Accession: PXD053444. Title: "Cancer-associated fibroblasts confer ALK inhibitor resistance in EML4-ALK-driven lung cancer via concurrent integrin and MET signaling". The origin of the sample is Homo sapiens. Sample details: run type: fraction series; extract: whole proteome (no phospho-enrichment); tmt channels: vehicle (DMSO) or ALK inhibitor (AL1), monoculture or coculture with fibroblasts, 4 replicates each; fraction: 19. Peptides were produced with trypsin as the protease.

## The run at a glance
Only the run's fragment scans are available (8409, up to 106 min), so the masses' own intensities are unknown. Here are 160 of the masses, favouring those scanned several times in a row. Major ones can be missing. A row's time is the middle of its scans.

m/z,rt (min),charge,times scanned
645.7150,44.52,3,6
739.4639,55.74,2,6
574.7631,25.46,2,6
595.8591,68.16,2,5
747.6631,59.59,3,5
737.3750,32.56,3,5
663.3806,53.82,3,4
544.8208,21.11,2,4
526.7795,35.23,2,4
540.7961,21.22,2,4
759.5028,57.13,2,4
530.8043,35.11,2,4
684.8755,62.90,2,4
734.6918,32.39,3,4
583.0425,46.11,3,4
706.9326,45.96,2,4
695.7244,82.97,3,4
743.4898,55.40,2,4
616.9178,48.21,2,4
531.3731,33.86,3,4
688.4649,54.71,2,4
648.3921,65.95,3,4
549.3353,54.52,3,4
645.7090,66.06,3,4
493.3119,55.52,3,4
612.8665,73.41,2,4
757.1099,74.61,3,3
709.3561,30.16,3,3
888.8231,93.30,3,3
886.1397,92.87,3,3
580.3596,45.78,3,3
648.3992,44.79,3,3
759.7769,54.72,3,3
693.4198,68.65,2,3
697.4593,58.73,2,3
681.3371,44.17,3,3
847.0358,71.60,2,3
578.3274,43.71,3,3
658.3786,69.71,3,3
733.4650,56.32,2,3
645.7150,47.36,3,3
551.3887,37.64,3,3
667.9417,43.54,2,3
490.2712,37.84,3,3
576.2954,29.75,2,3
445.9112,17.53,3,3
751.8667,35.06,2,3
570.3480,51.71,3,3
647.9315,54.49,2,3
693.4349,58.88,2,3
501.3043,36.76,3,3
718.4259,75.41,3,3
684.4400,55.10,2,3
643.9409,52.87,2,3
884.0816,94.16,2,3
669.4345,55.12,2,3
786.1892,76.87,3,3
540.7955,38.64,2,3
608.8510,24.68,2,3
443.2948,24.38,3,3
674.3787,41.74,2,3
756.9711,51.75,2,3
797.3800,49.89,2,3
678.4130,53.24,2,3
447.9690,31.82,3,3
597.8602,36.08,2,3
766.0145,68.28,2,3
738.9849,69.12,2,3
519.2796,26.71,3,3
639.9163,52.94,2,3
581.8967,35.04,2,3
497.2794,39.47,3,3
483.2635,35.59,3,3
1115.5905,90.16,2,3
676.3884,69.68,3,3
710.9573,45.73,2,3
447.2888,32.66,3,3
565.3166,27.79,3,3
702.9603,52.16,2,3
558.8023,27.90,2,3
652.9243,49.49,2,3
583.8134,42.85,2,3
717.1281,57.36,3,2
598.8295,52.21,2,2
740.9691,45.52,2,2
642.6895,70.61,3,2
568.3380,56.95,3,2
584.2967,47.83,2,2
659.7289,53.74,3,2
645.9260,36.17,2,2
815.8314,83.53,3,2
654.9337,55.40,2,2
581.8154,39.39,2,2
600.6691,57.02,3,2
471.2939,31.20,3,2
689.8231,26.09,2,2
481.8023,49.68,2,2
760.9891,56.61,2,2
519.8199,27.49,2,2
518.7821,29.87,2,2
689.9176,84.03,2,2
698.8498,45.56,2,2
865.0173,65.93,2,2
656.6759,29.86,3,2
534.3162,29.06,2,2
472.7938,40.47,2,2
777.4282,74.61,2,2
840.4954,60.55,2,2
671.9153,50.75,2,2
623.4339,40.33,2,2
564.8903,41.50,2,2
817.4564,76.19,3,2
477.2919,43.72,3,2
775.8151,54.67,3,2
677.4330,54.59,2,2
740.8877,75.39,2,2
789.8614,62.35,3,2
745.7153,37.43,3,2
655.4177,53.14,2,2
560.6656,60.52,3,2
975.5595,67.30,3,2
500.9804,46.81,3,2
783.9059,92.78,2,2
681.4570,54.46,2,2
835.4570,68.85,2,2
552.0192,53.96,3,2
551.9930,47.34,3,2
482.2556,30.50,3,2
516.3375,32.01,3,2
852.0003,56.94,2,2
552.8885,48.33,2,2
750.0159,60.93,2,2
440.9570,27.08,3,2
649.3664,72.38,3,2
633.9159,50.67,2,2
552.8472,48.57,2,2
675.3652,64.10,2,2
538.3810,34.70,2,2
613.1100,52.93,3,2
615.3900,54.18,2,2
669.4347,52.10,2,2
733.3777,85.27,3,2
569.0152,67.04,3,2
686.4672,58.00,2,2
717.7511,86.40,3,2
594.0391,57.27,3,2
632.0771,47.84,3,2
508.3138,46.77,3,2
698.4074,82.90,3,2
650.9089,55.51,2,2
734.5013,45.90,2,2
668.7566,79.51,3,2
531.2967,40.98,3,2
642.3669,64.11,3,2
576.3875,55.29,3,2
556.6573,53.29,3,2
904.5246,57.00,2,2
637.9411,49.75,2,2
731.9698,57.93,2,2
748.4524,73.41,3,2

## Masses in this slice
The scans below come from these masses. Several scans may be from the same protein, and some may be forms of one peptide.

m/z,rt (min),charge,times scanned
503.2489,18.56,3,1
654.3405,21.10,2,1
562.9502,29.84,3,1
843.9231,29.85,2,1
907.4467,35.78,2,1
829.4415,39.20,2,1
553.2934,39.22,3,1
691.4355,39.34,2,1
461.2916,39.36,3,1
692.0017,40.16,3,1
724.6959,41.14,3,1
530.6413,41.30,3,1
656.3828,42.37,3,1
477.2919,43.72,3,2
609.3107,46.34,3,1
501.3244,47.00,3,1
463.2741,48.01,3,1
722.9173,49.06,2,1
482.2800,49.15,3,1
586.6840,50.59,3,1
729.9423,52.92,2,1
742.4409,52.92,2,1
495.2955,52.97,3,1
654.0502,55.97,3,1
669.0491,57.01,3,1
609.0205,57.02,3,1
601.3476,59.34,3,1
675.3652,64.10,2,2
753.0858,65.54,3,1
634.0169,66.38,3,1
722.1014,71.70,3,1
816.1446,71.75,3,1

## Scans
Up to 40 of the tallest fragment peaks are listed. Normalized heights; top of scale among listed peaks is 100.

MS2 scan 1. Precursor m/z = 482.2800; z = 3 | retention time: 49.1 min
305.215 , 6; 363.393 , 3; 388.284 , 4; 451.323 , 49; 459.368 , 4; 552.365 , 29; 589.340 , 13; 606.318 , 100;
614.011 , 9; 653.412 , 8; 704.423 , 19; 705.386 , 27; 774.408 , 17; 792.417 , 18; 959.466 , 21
Marked peaks: 305.215: whole tag, 451.323: y1, 552.365: y2, 606.318: b2, 653.412: y3, 705.386: b3, 774.408: b4-H2O, 792.417: b4
Best hit: (tmtpro)-WDVSTTK(tmtpro) - near certain
Source protein: Bifunctional glutamate/proline--tRNA ligase (EPRS1, P07814)

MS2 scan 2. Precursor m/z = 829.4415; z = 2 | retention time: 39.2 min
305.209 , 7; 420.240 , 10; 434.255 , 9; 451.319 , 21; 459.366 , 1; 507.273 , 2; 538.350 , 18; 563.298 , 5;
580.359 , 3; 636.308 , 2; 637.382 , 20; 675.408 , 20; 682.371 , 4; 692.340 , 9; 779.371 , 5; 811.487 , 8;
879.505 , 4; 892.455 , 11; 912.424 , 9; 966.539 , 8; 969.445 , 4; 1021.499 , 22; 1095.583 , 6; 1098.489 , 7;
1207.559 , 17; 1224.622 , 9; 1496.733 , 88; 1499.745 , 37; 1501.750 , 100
Marked peaks: 434.255: b1, 451.319: y1, 563.298: b2, 580.359: y2, 637.382: y3, 692.340: b3, 779.371: b4, 879.505: y5, 892.455: b5, 966.539: y6, 1021.499: b6, 1095.583: y7, 1207.559: b8, 1224.622: y8
Best hit: (tmtpro)-EEESIEGEK(tmtpro) - near certain
Source protein: Chromodomain-helicase-DNA-binding protein 4 (CHD4, Q14839)

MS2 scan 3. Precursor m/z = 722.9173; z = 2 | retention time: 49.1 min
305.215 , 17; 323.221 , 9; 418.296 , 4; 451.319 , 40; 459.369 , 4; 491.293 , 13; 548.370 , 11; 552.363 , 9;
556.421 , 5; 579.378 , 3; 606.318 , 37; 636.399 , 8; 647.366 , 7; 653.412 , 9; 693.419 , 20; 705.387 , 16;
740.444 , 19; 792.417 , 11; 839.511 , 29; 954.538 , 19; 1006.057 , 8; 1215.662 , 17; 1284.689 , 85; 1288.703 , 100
Same neutral mass as scan 1, in a different charge state and at about the same time. The peaks in common include scan 1's b2, b3, b4, y1, y2 and y3.
Marked peaks: 305.215: whole tag, 451.319: y1, 491.293: b1, 552.363: y2, 606.318: b2, 653.412: y3, 705.387: b3, 740.444: y4, 792.417: b4, 839.511: y5, 954.538: y6
Best hit: (tmtpro)-WDVSTTK(tmtpro) - near certain
Source protein: Bifunctional glutamate/proline--tRNA ligase (EPRS1, P07814)

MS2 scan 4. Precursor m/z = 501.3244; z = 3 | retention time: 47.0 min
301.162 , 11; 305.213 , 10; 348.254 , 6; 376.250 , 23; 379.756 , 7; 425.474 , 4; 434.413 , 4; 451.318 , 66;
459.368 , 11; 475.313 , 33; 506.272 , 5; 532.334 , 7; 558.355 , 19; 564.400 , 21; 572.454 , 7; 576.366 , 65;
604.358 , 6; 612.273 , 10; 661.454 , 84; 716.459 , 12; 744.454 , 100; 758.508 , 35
Marked peaks: 305.213: whole tag, 348.254: a1, 376.250: b1, 379.756: y4++, 451.318: y1, 475.313: b2, 558.355: b3-H2O, 564.400: y2, 576.366: b3, 661.454: y3, 716.459: a5, 744.454: b5, 758.508: y4
Best hit: (tmtpro)-AVTPAPPIK(tmtpro) - near certain
Source protein: NADH dehydrogenase [ubiquinone] 1 alpha subcomplex subunit 7 (NDUFA7, O95182)

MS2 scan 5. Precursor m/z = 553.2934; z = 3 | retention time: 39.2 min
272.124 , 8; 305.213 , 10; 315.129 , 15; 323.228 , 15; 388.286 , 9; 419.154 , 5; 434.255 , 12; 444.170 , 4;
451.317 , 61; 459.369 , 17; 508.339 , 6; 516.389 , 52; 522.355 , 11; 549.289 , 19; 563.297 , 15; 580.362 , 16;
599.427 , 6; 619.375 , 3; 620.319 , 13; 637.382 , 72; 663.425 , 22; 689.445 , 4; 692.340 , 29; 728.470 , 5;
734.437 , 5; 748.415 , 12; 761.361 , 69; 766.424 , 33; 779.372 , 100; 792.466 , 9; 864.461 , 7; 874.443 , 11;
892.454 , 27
Same neutral mass as scan 2, at another charge and at about the same time. Shared peaks include that scan's b1, b2, b3, b4, b5, y1, y2 and y3.
Marked peaks: 305.213: whole tag, 434.255: b1, 451.317: y1, 563.297: b2, 580.362: y2, 619.375: y3-H2O, 637.382: y3, 692.340: b3, 748.415: y4-H2O, 761.361: b4-H2O, 766.424: y4, 779.372: b4, 864.461: a5, 874.443: b5-H2O, 892.454: b5
Best hit: (tmtpro)-EEESIEGEK(tmtpro) - very likely
Source protein: Chromodomain-helicase-DNA-binding protein 4 (CHD4, Q14839)

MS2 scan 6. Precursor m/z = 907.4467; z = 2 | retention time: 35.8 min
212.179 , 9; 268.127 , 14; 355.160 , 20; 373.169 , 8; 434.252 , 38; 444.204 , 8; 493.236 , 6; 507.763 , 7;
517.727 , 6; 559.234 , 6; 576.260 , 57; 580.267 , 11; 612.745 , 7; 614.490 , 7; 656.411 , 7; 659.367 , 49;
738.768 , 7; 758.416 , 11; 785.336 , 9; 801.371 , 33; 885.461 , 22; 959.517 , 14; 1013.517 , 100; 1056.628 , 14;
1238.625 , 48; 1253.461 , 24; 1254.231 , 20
Marked peaks: 355.160: QPE internal, 373.169: PSTS internal, 434.252: b1, 444.204: PSTSA internal, 559.234: y6-NH3, 576.260: y6, 580.267: PQPEQ internal, 659.367: b3, 801.371: y8, 885.461: b5, 1013.517: b6, 1238.625: b8
Best hit: (tmtpro)-EPQPEQPQPSTSAN - very likely
Source protein: ATP-dependent RNA helicase DDX24 (DDX24, Q9GZR7)

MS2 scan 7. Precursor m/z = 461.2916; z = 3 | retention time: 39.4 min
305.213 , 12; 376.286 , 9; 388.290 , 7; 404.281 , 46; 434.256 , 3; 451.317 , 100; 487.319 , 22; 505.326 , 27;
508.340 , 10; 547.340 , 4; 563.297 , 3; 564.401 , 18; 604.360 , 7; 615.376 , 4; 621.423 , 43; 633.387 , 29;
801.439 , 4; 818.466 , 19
Marked peaks: 305.213: whole tag, 376.286: a1, 404.281: b1, 451.317: y1, 487.319: b2-H2O, 505.326: b2, 564.401: y2, 615.376: b3-H2O, 621.423: y3, 633.387: b3, 801.439: b5-NH3, 818.466: b5
Best hit: (tmtpro)-VTQQGLK(tmtpro) - near certain
Source protein: Fatty acid synthase (FASN, P49327)

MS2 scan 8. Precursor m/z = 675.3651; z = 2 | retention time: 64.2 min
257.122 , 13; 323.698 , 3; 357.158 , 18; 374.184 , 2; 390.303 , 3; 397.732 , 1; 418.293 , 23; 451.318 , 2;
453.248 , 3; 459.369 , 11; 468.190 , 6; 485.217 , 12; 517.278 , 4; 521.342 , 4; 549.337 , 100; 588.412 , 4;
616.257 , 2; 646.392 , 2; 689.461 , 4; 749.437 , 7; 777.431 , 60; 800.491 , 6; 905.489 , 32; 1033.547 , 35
Marked peaks: 257.122: QQ internal, 357.158: PMQ internal, 390.303: a1, 418.293: b1, 485.217: PMQQ internal, 521.342: a2, 549.337: b2, 646.392: b3, 749.437: a4, 777.431: b4, 905.489: b5, 1033.547: b6
Best hit: (tmtpro)-LMPMQQIAN - near certain
Source protein: Succinyl-CoA:3-ketoacid coenzyme A transferase 1, mitochondrial (OXCT1, P55809)

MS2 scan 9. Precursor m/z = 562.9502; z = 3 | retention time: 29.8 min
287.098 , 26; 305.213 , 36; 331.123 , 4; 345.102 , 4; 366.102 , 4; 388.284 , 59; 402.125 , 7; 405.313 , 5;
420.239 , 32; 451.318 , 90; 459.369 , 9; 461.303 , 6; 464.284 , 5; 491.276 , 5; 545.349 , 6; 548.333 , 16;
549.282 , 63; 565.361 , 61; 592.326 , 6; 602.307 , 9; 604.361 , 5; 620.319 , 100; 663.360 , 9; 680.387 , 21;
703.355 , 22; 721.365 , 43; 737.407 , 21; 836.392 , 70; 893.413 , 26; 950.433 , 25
Marked peaks: 287.098: GDN internal, 305.213: whole tag, 331.123: TDGG internal, 420.239: b1, 451.318: y1, 548.333: y2-NH3, 549.282: b2, 565.361: y2, 592.326: a3, 602.307: b3-H2O, 620.319: b3, 663.360: y3-NH3, 680.387: y3, 703.355: b4-H2O, 721.365: b4, 737.407: y4, 836.392: b5, 893.413: b6, 950.433: b7
Best hit: (tmtpro)-DEATDGGGDNK(tmtpro) - near certain
Source protein: Chromodomain-helicase-DNA-binding protein 4 (CHD4, Q14839)

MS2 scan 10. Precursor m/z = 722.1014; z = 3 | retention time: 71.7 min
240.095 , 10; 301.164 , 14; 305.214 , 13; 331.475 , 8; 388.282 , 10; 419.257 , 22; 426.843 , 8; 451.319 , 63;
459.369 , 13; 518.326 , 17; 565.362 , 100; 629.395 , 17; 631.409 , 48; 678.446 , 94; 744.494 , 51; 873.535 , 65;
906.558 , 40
Marked peaks: 305.214: whole tag, 419.257: b1, 451.319: y1, 518.326: b2, 565.362: y2, 631.409: b3, 678.446: y3, 744.494: b4, 873.535: b5, 906.558: y5
Best hit: (tmtpro)-NVLLEQSGIDILNK(tmtpro) - near certain
Source protein: F-actin-uncapping protein LRRC16A (CARMIL1, Q5VZK9)

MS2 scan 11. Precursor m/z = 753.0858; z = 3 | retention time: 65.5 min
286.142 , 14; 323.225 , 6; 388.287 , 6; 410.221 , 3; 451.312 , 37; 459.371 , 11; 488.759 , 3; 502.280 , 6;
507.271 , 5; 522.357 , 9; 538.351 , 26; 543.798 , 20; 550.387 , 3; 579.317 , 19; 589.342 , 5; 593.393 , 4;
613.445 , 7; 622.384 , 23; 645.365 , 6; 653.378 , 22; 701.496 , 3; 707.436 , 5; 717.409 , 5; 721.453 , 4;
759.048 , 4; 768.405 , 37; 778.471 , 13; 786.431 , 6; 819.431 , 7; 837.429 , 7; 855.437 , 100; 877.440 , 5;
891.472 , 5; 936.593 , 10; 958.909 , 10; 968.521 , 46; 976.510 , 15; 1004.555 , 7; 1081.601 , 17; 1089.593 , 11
Marked peaks: 507.271: b2, 622.384: y3, 717.409: b4, 721.453: y4, 778.471: y5, 877.440: b5, 976.510: b6, 1089.593: b7
Best hit: (tmtpro)-SDPIC(cam)VLYVQGVGNK(tmtpro) - near certain
Source protein: Copine-8 (CPNE8, Q86YQ8)
Probably co-isolated: (tmtpro)-FHTEALTALLSDDSK(tmtpro), charge 3, m/z 752.75; its peaks: 538.351: y2, 589.342: b2, 653.378: y3, 768.405: y4, 819.431: b4, 855.437: y5, 968.521: y6, 1081.601: y7

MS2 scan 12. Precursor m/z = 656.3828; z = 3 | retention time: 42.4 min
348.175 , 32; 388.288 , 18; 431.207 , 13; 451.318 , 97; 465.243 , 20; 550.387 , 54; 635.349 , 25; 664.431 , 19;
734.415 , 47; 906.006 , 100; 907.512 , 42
Marked peaks: 451.318: y1, 465.243: b1, 550.387: y2, 635.349: b3, 664.431: y3, 734.415: b4, 907.512: y6
Best hit: (tmtpro)-C(cam)GLVIGRGGENVK(tmtpro) - near certain
Source protein: Far upstream element-binding protein 2 (KHSRP, Q92945)

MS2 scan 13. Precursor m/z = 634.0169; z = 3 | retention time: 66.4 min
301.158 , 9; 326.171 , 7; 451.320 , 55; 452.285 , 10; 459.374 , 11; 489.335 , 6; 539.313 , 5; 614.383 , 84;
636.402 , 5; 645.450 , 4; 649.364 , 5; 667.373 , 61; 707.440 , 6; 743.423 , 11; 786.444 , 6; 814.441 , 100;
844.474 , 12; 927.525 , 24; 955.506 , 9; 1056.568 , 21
Marked peaks: 451.320: y1, 452.285: b1, 539.313: b2, 614.383: y2, 649.364: b3-H2O, 667.373: b3, 743.423: y3, 786.444: a4, 814.441: b4, 844.474: y4, 927.525: b5, 955.506: y5-H2O, 1056.568: b6
Best hit: (tmtpro)-FSQFLETEYK(tmtpro) - near certain
Source protein: Glycogen phosphorylase, liver form (PYGL, P06737)

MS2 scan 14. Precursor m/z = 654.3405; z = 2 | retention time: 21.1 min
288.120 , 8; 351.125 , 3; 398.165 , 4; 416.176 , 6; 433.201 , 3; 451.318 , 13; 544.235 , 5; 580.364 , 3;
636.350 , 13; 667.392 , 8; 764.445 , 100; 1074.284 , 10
Marked peaks: 288.120: b3, 398.165: b4-H2O, 416.176: b4, 451.318: y1, 544.235: b5, 580.364: y2, 667.392: y3, 764.445: y4
Best hit: SAEQQPSEK(tmtpro) - near certain
Source protein: Isoform 5 of Calpastatin (CAST, P20810-5) (or a close relative)

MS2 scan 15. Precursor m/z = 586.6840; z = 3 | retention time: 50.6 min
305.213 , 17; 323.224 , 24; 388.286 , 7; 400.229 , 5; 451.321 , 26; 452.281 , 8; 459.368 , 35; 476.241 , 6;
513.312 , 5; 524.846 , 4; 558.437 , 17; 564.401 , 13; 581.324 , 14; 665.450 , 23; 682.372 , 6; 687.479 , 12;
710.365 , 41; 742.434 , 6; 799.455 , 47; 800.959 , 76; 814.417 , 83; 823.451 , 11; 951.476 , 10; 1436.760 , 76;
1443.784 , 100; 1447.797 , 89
Marked peaks: 305.213: whole tag, 451.321: y1, 452.281: b1, 524.846: y6++, 564.401: y2, 581.324: b2, 665.450: y3, 682.372: a3, 710.365: b3, 823.451: b4
Best hit: (tmtpro)-FEELNRTLK(tmtpro) - near certain
Source protein: Eukaryotic translation initiation factor 3 subunit L (EIF3L, Q9Y262)

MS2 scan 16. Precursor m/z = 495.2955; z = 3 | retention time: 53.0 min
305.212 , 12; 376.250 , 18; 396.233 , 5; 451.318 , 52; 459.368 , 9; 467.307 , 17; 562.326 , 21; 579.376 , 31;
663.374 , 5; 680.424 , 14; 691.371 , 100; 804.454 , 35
Marked peaks: 305.212: whole tag, 376.250: b1, 451.318: y1, 562.326: b2, 579.376: y2, 663.374: a3, 680.424: y3, 691.371: b3, 804.454: b4
Best hit: (tmtpro)-AWELTQK(tmtpro) - near certain
Source protein: Glycogen phosphorylase, liver form (PYGL, P06737)

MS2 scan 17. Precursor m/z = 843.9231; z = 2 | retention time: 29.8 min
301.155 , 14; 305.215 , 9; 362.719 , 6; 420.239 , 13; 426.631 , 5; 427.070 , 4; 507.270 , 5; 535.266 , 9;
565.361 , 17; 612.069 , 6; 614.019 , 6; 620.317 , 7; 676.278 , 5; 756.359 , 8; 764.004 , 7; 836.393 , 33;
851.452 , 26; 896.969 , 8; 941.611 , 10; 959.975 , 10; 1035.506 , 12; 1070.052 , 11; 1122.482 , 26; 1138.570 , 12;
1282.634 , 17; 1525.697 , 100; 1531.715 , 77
Same neutral mass as scan 9, at another charge and at about the same time. The peaks in common include that scan's b1, b3, b5 and y2.
Marked peaks: 305.215: whole tag, 420.239: b1, 565.361: y2, 620.317: b3, 836.393: b5, 851.452: y6, 1122.482: b9, 1138.570: y9
Best hit: (tmtpro)-DEATDGGGDNK(tmtpro) - near certain
Source protein: Chromodomain-helicase-DNA-binding protein 4 (CHD4, Q14839)

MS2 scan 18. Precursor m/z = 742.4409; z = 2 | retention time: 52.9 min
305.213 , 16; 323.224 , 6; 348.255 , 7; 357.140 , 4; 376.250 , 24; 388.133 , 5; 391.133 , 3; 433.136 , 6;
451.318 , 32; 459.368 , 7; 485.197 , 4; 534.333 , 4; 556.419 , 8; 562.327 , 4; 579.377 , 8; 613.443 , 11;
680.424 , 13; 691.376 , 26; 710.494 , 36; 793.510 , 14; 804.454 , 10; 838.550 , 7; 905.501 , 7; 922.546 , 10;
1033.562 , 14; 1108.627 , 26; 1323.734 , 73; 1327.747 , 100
Same neutral mass as scan 16, at another charge and at about the same time. Recurring here: scan 16's b1, b2, b3, b4, y1, y2 and y3.
Marked peaks: 305.213: whole tag, 348.255: a1, 376.250: b1, 451.318: y1, 534.333: a2, 562.327: b2, 579.377: y2, 680.424: y3, 691.376: b3, 793.510: y4, 804.454: b4, 905.501: b5, 922.546: y5, 1033.562: b6, 1108.627: y6
Best hit: (tmtpro)-AWELTQK(tmtpro) - near certain
Source protein: Glycogen phosphorylase, liver form (PYGL, P06737)

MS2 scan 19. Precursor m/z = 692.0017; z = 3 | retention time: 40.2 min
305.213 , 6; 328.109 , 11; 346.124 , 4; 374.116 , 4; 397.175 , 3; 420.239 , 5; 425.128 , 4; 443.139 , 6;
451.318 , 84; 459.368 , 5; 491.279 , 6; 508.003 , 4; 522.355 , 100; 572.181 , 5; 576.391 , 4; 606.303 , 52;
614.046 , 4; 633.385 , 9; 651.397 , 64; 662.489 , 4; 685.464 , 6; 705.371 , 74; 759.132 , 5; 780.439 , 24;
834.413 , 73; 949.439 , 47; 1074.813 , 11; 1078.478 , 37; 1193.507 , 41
Marked peaks: 305.213: whole tag, 346.124: EDT internal, 374.116: EDE internal, 420.239: b1, 451.318: y1, 491.279: b2, 522.355: y2, 606.303: b3, 633.385: y3-H2O, 651.397: y3, 705.371: b4, 780.439: y4, 834.413: b5, 949.439: b6, 1078.478: b7, 1193.507: b8
Best hit: (tmtpro)-DADVEDEDTEEAK(tmtpro) - near certain
Source protein: RNA helicase aquarius (AQR, O60306)

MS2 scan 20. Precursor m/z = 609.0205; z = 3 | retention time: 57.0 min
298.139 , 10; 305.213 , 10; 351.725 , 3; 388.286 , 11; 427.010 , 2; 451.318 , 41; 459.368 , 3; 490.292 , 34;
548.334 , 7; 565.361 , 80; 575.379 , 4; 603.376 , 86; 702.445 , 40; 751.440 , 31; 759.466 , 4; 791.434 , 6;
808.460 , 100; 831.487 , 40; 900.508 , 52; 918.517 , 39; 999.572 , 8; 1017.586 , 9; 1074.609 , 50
Marked peaks: 305.213: whole tag, 451.318: y1, 490.292: b2, 548.334: y2-NH3, 565.361: y2, 575.379: a3, 603.376: b3, 702.445: b4, 751.440: y3, 791.434: y4-NH3, 808.460: y4, 831.487: b5, 900.508: b6-H2O, 918.517: b6, 999.572: b7-H2O, 1017.586: b7, 1074.609: b8
Best hit: (tmtpro)-GQLVESVGWNK(tmtpro) - near certain
Source protein: Vacuolar protein sorting-associated protein 18 homolog (VPS18, Q9P253)

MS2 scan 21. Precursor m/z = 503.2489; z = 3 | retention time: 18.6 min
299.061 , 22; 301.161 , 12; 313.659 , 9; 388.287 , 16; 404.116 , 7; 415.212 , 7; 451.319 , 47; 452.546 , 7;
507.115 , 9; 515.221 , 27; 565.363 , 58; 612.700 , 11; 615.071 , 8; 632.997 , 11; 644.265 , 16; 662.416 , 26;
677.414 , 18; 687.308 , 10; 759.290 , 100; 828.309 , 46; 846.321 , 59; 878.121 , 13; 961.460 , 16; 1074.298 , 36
Marked peaks: 451.319: y1, 515.221: b4, 565.363: y2, 644.265: b5, 662.416: y3, 759.290: b6, 828.309: b7-H2O, 846.321: b7
Best hit: RNEDEDSPNK(tmtpro) - near certain
Source protein: Large ribosomal subunit protein eL31 (RPL31, P62899)

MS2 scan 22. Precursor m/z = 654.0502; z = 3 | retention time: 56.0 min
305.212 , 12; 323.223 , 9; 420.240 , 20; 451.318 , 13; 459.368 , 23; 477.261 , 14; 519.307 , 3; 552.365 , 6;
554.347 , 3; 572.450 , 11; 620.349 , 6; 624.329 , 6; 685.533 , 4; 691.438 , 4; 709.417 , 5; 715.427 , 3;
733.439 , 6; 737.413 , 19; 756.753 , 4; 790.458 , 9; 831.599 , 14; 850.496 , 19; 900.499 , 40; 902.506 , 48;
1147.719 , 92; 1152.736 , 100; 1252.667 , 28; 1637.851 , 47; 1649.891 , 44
Marked peaks: 305.212: whole tag, 420.240: b1, 451.318: y1, 519.307: b2, 552.365: y2, 620.349: b3, 691.438: y3-NH3, 715.427: b4-H2O, 733.439: b4, 790.458: b5, 1252.667: b9
Best hit: (tmtpro)-DVTIGFSLDRTK(tmtpro) - near certain
Source protein: Protein GPR107 (GPR107, Q5VW38)

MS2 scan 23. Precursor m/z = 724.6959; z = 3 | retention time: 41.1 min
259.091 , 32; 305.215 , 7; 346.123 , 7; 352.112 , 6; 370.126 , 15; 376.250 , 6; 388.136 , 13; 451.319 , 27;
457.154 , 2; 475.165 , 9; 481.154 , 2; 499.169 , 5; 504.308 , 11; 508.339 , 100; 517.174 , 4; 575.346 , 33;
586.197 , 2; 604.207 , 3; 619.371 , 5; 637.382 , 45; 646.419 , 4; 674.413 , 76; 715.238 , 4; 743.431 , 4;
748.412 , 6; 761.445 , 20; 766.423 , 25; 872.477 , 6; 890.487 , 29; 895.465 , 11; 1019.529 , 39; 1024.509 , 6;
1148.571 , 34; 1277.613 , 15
Marked peaks: 259.091: EE internal, 305.215: whole tag, 346.123: SEE internal, 370.126: EEE-H2O internal, 376.250: b1, 388.136: EEE internal, 451.319: y1, 475.165: SEEE internal, 504.308: b2, 508.339: y2, 517.174: EEEE internal, 575.346: b3, 619.371: y3-H2O, 637.382: y3, 646.419: a4, 674.413: b4, 743.431: b5-H2O, 748.412: y4-H2O, 761.445: b5, 766.423: y4, 872.477: b6-H2O, 890.487: b6, 895.465: y5, 1019.529: b7, 1024.509: y6, 1148.571: b8, 1277.613: b9
Best hit: (tmtpro)-AQAVSEEEEEEEGK(tmtpro) - near certain
Source protein: ATP-dependent RNA helicase DDX24 (DDX24, Q9GZR7)

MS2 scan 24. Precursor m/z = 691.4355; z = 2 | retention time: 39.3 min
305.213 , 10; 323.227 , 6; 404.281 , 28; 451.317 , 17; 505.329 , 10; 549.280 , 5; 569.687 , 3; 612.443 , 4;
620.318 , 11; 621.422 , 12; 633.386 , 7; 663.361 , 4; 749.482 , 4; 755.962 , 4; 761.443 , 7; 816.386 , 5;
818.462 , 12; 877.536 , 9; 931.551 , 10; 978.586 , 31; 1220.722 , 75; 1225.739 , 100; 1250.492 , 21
Same neutral mass as scan 7, in a different charge state and at about the same time. The peaks in common include that scan's b1, b2, b3, b5, y1 and y3.
Marked peaks: 305.213: whole tag, 404.281: b1, 451.317: y1, 505.329: b2, 621.422: y3, 633.386: b3, 749.482: y4, 761.443: b4, 818.462: b5, 877.536: y5, 931.551: b6, 978.586: y6
Best hit: (tmtpro)-VTQQGLK(tmtpro) - near certain
Source protein: Fatty acid synthase (FASN, P49327)

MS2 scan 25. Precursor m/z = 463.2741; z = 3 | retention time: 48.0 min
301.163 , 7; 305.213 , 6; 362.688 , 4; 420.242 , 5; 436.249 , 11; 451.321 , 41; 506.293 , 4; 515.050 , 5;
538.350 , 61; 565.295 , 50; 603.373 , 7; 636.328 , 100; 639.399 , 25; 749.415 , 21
Marked peaks: 305.213: whole tag, 436.249: b1, 451.321: y1, 538.350: y2, 565.295: b2, 636.328: b3, 639.399: y3, 749.415: b4
Best hit: (tmtpro)-MEALTSK(tmtpro) - near certain
Source protein: Prolyl 4-hydroxylase subunit alpha-2 (P4HA2, O15460)

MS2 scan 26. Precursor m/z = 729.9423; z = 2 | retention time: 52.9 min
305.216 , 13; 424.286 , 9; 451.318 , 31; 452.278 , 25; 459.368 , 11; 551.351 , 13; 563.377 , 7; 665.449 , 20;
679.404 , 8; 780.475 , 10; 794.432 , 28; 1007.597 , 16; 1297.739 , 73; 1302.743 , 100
Marked peaks: 305.216: whole tag, 424.286: a1, 451.318: y1, 452.278: b1, 551.351: b2, 665.449: y3, 679.404: b3, 780.475: y4, 794.432: b4, 1007.597: y6
Best hit: (tmtpro)-FVQDTLK(tmtpro) - near certain
Source protein: Trafficking protein particle complex subunit 3 (TRAPPC3, O43617)

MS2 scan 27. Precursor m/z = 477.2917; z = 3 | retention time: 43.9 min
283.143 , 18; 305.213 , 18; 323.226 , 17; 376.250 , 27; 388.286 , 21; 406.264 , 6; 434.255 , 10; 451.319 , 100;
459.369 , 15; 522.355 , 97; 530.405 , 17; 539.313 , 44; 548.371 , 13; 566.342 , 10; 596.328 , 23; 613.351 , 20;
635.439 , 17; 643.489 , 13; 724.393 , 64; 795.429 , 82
Marked peaks: 305.213: whole tag, 376.250: b1, 451.319: y1, 522.355: y2, 539.313: b2, 596.328: b3, 635.439: y3, 724.393: b4, 795.429: b5
Best hit: (tmtpro)-AYGQALAK(tmtpro) - near certain
Source protein: Transketolase (TKT, P29401)

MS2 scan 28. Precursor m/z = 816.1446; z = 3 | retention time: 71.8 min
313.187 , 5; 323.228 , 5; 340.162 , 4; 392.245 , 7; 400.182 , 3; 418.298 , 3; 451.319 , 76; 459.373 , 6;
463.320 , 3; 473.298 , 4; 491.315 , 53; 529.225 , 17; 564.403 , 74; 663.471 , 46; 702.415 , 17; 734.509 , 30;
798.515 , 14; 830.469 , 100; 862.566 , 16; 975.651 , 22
Marked peaks: 313.187: LQA internal, 340.162: PNQ internal, 392.245: b1, 400.182: PSTN internal, 451.319: y1, 463.320: a2, 491.315: b2, 529.225: PSTNE internal, 564.403: y2, 663.471: y3, 702.415: b4, 734.509: y4, 830.469: b5, 862.566: y5, 975.651: y6
Best hit: (tmtpro)-SVPNQPSTNEILQAVLK(tmtpro) - near certain
Source protein: Proteasome adapter and scaffold protein ECM29 (ECPAS, Q5VYK3)

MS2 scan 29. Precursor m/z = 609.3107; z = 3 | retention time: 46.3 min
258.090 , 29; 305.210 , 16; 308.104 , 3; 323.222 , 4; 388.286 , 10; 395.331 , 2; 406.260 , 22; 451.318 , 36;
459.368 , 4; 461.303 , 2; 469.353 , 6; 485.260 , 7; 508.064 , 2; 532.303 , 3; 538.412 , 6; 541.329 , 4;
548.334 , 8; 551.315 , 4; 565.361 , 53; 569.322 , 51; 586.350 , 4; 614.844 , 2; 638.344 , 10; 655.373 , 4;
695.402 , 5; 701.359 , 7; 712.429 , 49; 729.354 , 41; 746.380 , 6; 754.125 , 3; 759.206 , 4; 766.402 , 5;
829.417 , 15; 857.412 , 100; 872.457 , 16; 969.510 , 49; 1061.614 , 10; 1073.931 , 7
Marked peaks: 258.090: PC(cam) internal, 308.104: C(cam)F internal, 406.260: b1, 451.318: y1, 485.260: y5++, 541.329: a2, 548.334: y2-NH3, 551.315: b2-H2O, 565.361: y2, 569.322: b2, 695.402: y3-NH3, 701.359: a3, 712.429: y3, 729.354: b3, 829.417: a4, 857.412: b4, 872.457: y4, 969.510: y5
Best hit: (tmtpro)-TYC(cam)QPC(cam)FNK(tmtpro) - near certain
Source protein: Leupaxin (LPXN, O60711)

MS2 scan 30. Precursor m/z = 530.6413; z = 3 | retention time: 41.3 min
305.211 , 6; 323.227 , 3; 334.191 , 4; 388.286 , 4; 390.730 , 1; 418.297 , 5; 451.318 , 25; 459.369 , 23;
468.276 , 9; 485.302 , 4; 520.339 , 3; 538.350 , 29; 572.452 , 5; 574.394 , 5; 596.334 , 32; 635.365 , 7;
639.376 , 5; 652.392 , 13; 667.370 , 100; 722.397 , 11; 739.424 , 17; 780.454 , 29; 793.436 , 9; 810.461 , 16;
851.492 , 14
Marked peaks: 305.211: whole tag, 451.318: y1, 468.276: b1, 520.339: y2-H2O, 538.350: y2, 596.334: b2, 635.365: y3-NH3, 639.376: a3, 652.392: y3, 667.370: b3, 722.397: y4-NH3, 739.424: y4, 780.454: b4, 793.436: y5-NH3, 810.461: y5, 851.492: b5
Best hit: (tmtpro)-YQAIASNSK(tmtpro) - near certain
Source protein: Erlin-1 (ERLIN1, O75477)

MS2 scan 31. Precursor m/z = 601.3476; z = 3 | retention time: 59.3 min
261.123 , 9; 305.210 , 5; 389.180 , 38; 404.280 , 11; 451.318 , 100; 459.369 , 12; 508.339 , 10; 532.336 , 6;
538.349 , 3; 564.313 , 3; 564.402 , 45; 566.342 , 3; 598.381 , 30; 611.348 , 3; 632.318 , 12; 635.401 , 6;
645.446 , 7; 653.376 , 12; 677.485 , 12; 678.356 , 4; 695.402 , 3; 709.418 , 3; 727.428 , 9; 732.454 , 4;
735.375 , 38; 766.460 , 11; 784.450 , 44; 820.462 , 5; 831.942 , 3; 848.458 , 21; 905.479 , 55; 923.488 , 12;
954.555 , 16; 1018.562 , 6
Marked peaks: 404.280: b1, 451.318: y1, 564.313: b2, 598.381: y2, 678.356: b3, 709.418: y3-H2O, 727.428: y3, 735.375: b4, 784.450: y4, 820.462: a5, 848.458: b5, 905.479: b6, 954.555: y6, 1018.562: b7
Best hit: (tmtpro)-VC(cam)NGIGIGEFK(tmtpro) - very likely
Source protein: Epidermal growth factor receptor (EGFR, P00533)

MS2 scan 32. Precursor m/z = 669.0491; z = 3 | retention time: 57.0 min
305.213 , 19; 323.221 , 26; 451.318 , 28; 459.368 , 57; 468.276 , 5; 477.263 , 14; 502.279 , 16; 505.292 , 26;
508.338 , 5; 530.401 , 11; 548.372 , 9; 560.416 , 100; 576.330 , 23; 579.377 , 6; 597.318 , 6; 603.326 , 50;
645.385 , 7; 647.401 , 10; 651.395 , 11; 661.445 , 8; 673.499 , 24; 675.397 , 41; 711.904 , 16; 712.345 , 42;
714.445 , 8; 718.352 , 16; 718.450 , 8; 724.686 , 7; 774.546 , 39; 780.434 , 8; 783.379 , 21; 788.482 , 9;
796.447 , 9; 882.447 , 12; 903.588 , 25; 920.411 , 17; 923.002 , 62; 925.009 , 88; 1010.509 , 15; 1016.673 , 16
Marked peaks: 305.213: whole tag, 451.318: y1, 468.276: b1, 579.377: y2, 597.318: b2, 647.401: y8++, 712.345: b3, 718.450: y3-NH3, 783.379: b4, 882.447: b5, 1010.509: b6
Best hit: (tmtpro)-YEDAVQFIRQK(tmtpro) - near certain
Source protein: Protein tyrosine phosphatase type IVA 1 (PTP4A1, Q93096) (or a close relative)

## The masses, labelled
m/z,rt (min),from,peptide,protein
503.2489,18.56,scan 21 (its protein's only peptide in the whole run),RNEDEDSPNK(tmtpro),RPL31 (rests on one peptide)
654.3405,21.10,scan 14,SAEQQPSEK(tmtpro),CAST (or a close relative)
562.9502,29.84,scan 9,(tmtpro)-DEATDGGGDNK(tmtpro),CHD4
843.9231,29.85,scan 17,(tmtpro)-DEATDGGGDNK(tmtpro),CHD4
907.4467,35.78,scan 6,(tmtpro)-EPQPEQPQPSTSAN,DDX24
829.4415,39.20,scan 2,(tmtpro)-EEESIEGEK(tmtpro),CHD4
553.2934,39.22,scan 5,(tmtpro)-EEESIEGEK(tmtpro),CHD4
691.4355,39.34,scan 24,(tmtpro)-VTQQGLK(tmtpro),FASN
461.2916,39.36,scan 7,(tmtpro)-VTQQGLK(tmtpro),FASN
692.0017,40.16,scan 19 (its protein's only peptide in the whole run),(tmtpro)-DADVEDEDTEEAK(tmtpro),AQR (rests on one peptide)
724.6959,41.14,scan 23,(tmtpro)-AQAVSEEEEEEEGK(tmtpro),DDX24
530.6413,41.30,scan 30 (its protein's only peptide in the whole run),(tmtpro)-YQAIASNSK(tmtpro),ERLIN1 (rests on one peptide)
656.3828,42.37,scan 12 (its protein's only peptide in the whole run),(tmtpro)-C(cam)GLVIGRGGENVK(tmtpro),KHSRP (rests on one peptide)
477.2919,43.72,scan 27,(tmtpro)-AYGQALAK(tmtpro),TKT
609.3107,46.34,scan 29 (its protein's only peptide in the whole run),(tmtpro)-TYC(cam)QPC(cam)FNK(tmtpro),LPXN (rests on one peptide)
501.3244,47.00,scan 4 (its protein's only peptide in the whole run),(tmtpro)-AVTPAPPIK(tmtpro),NDUFA7 (rests on one peptide)
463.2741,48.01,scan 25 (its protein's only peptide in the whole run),(tmtpro)-MEALTSK(tmtpro),P4HA2 (rests on one peptide)
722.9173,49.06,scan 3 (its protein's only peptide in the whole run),(tmtpro)-WDVSTTK(tmtpro),EPRS1 (rests on one peptide)
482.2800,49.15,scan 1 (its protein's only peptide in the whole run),(tmtpro)-WDVSTTK(tmtpro),EPRS1 (rests on one peptide)
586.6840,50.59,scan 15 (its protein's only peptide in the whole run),(tmtpro)-FEELNRTLK(tmtpro),EIF3L (rests on one peptide)
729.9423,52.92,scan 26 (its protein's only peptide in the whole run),(tmtpro)-FVQDTLK(tmtpro),TRAPPC3 (rests on one peptide)
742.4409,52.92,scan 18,(tmtpro)-AWELTQK(tmtpro),PYGL
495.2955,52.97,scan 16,(tmtpro)-AWELTQK(tmtpro),PYGL
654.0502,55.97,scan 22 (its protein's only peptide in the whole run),(tmtpro)-DVTIGFSLDRTK(tmtpro),GPR107 (rests on one peptide)
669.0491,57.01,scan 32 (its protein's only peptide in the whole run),(tmtpro)-YEDAVQFIRQK(tmtpro),PTP4A1 (or a close relative) (rests on one peptide)
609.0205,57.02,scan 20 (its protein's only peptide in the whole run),(tmtpro)-GQLVESVGWNK(tmtpro),VPS18 (rests on one peptide)
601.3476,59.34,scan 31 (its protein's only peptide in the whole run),(tmtpro)-VC(cam)NGIGIGEFK(tmtpro),EGFR (rests on one peptide)
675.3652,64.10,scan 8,(tmtpro)-LMPMQQIAN,OXCT1
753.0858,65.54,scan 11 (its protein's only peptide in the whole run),(tmtpro)-SDPIC(cam)VLYVQGVGNK(tmtpro),CPNE8 (rests on one peptide)
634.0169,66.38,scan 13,(tmtpro)-FSQFLETEYK(tmtpro),PYGL
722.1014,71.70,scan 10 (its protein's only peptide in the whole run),(tmtpro)-NVLLEQSGIDILNK(tmtpro),CARMIL1 (rests on one peptide)
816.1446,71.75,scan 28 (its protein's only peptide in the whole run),(tmtpro)-SVPNQPSTNEILQAVLK(tmtpro),ECPAS (rests on one peptide)

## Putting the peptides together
- Scans 2, 5, 9 and 17: 2 peptides of Chromodomain-helicase-DNA-binding protein 4 (CHD4, Q14839). These scans cover residues 1229-1239 and 1573-1581 of its 1912 residues.
- Scans 6 and 23: 2 peptides of ATP-dependent RNA helicase DDX24 (DDX24, Q9GZR7). These scans cover residues 78-91 and 846-859 of its 859 residues.
- Scans 13, 16 and 18: 2 peptides of Glycogen phosphorylase, liver form (PYGL, P06737). These scans cover residues 365-371 and 546-555 of its 847 residues.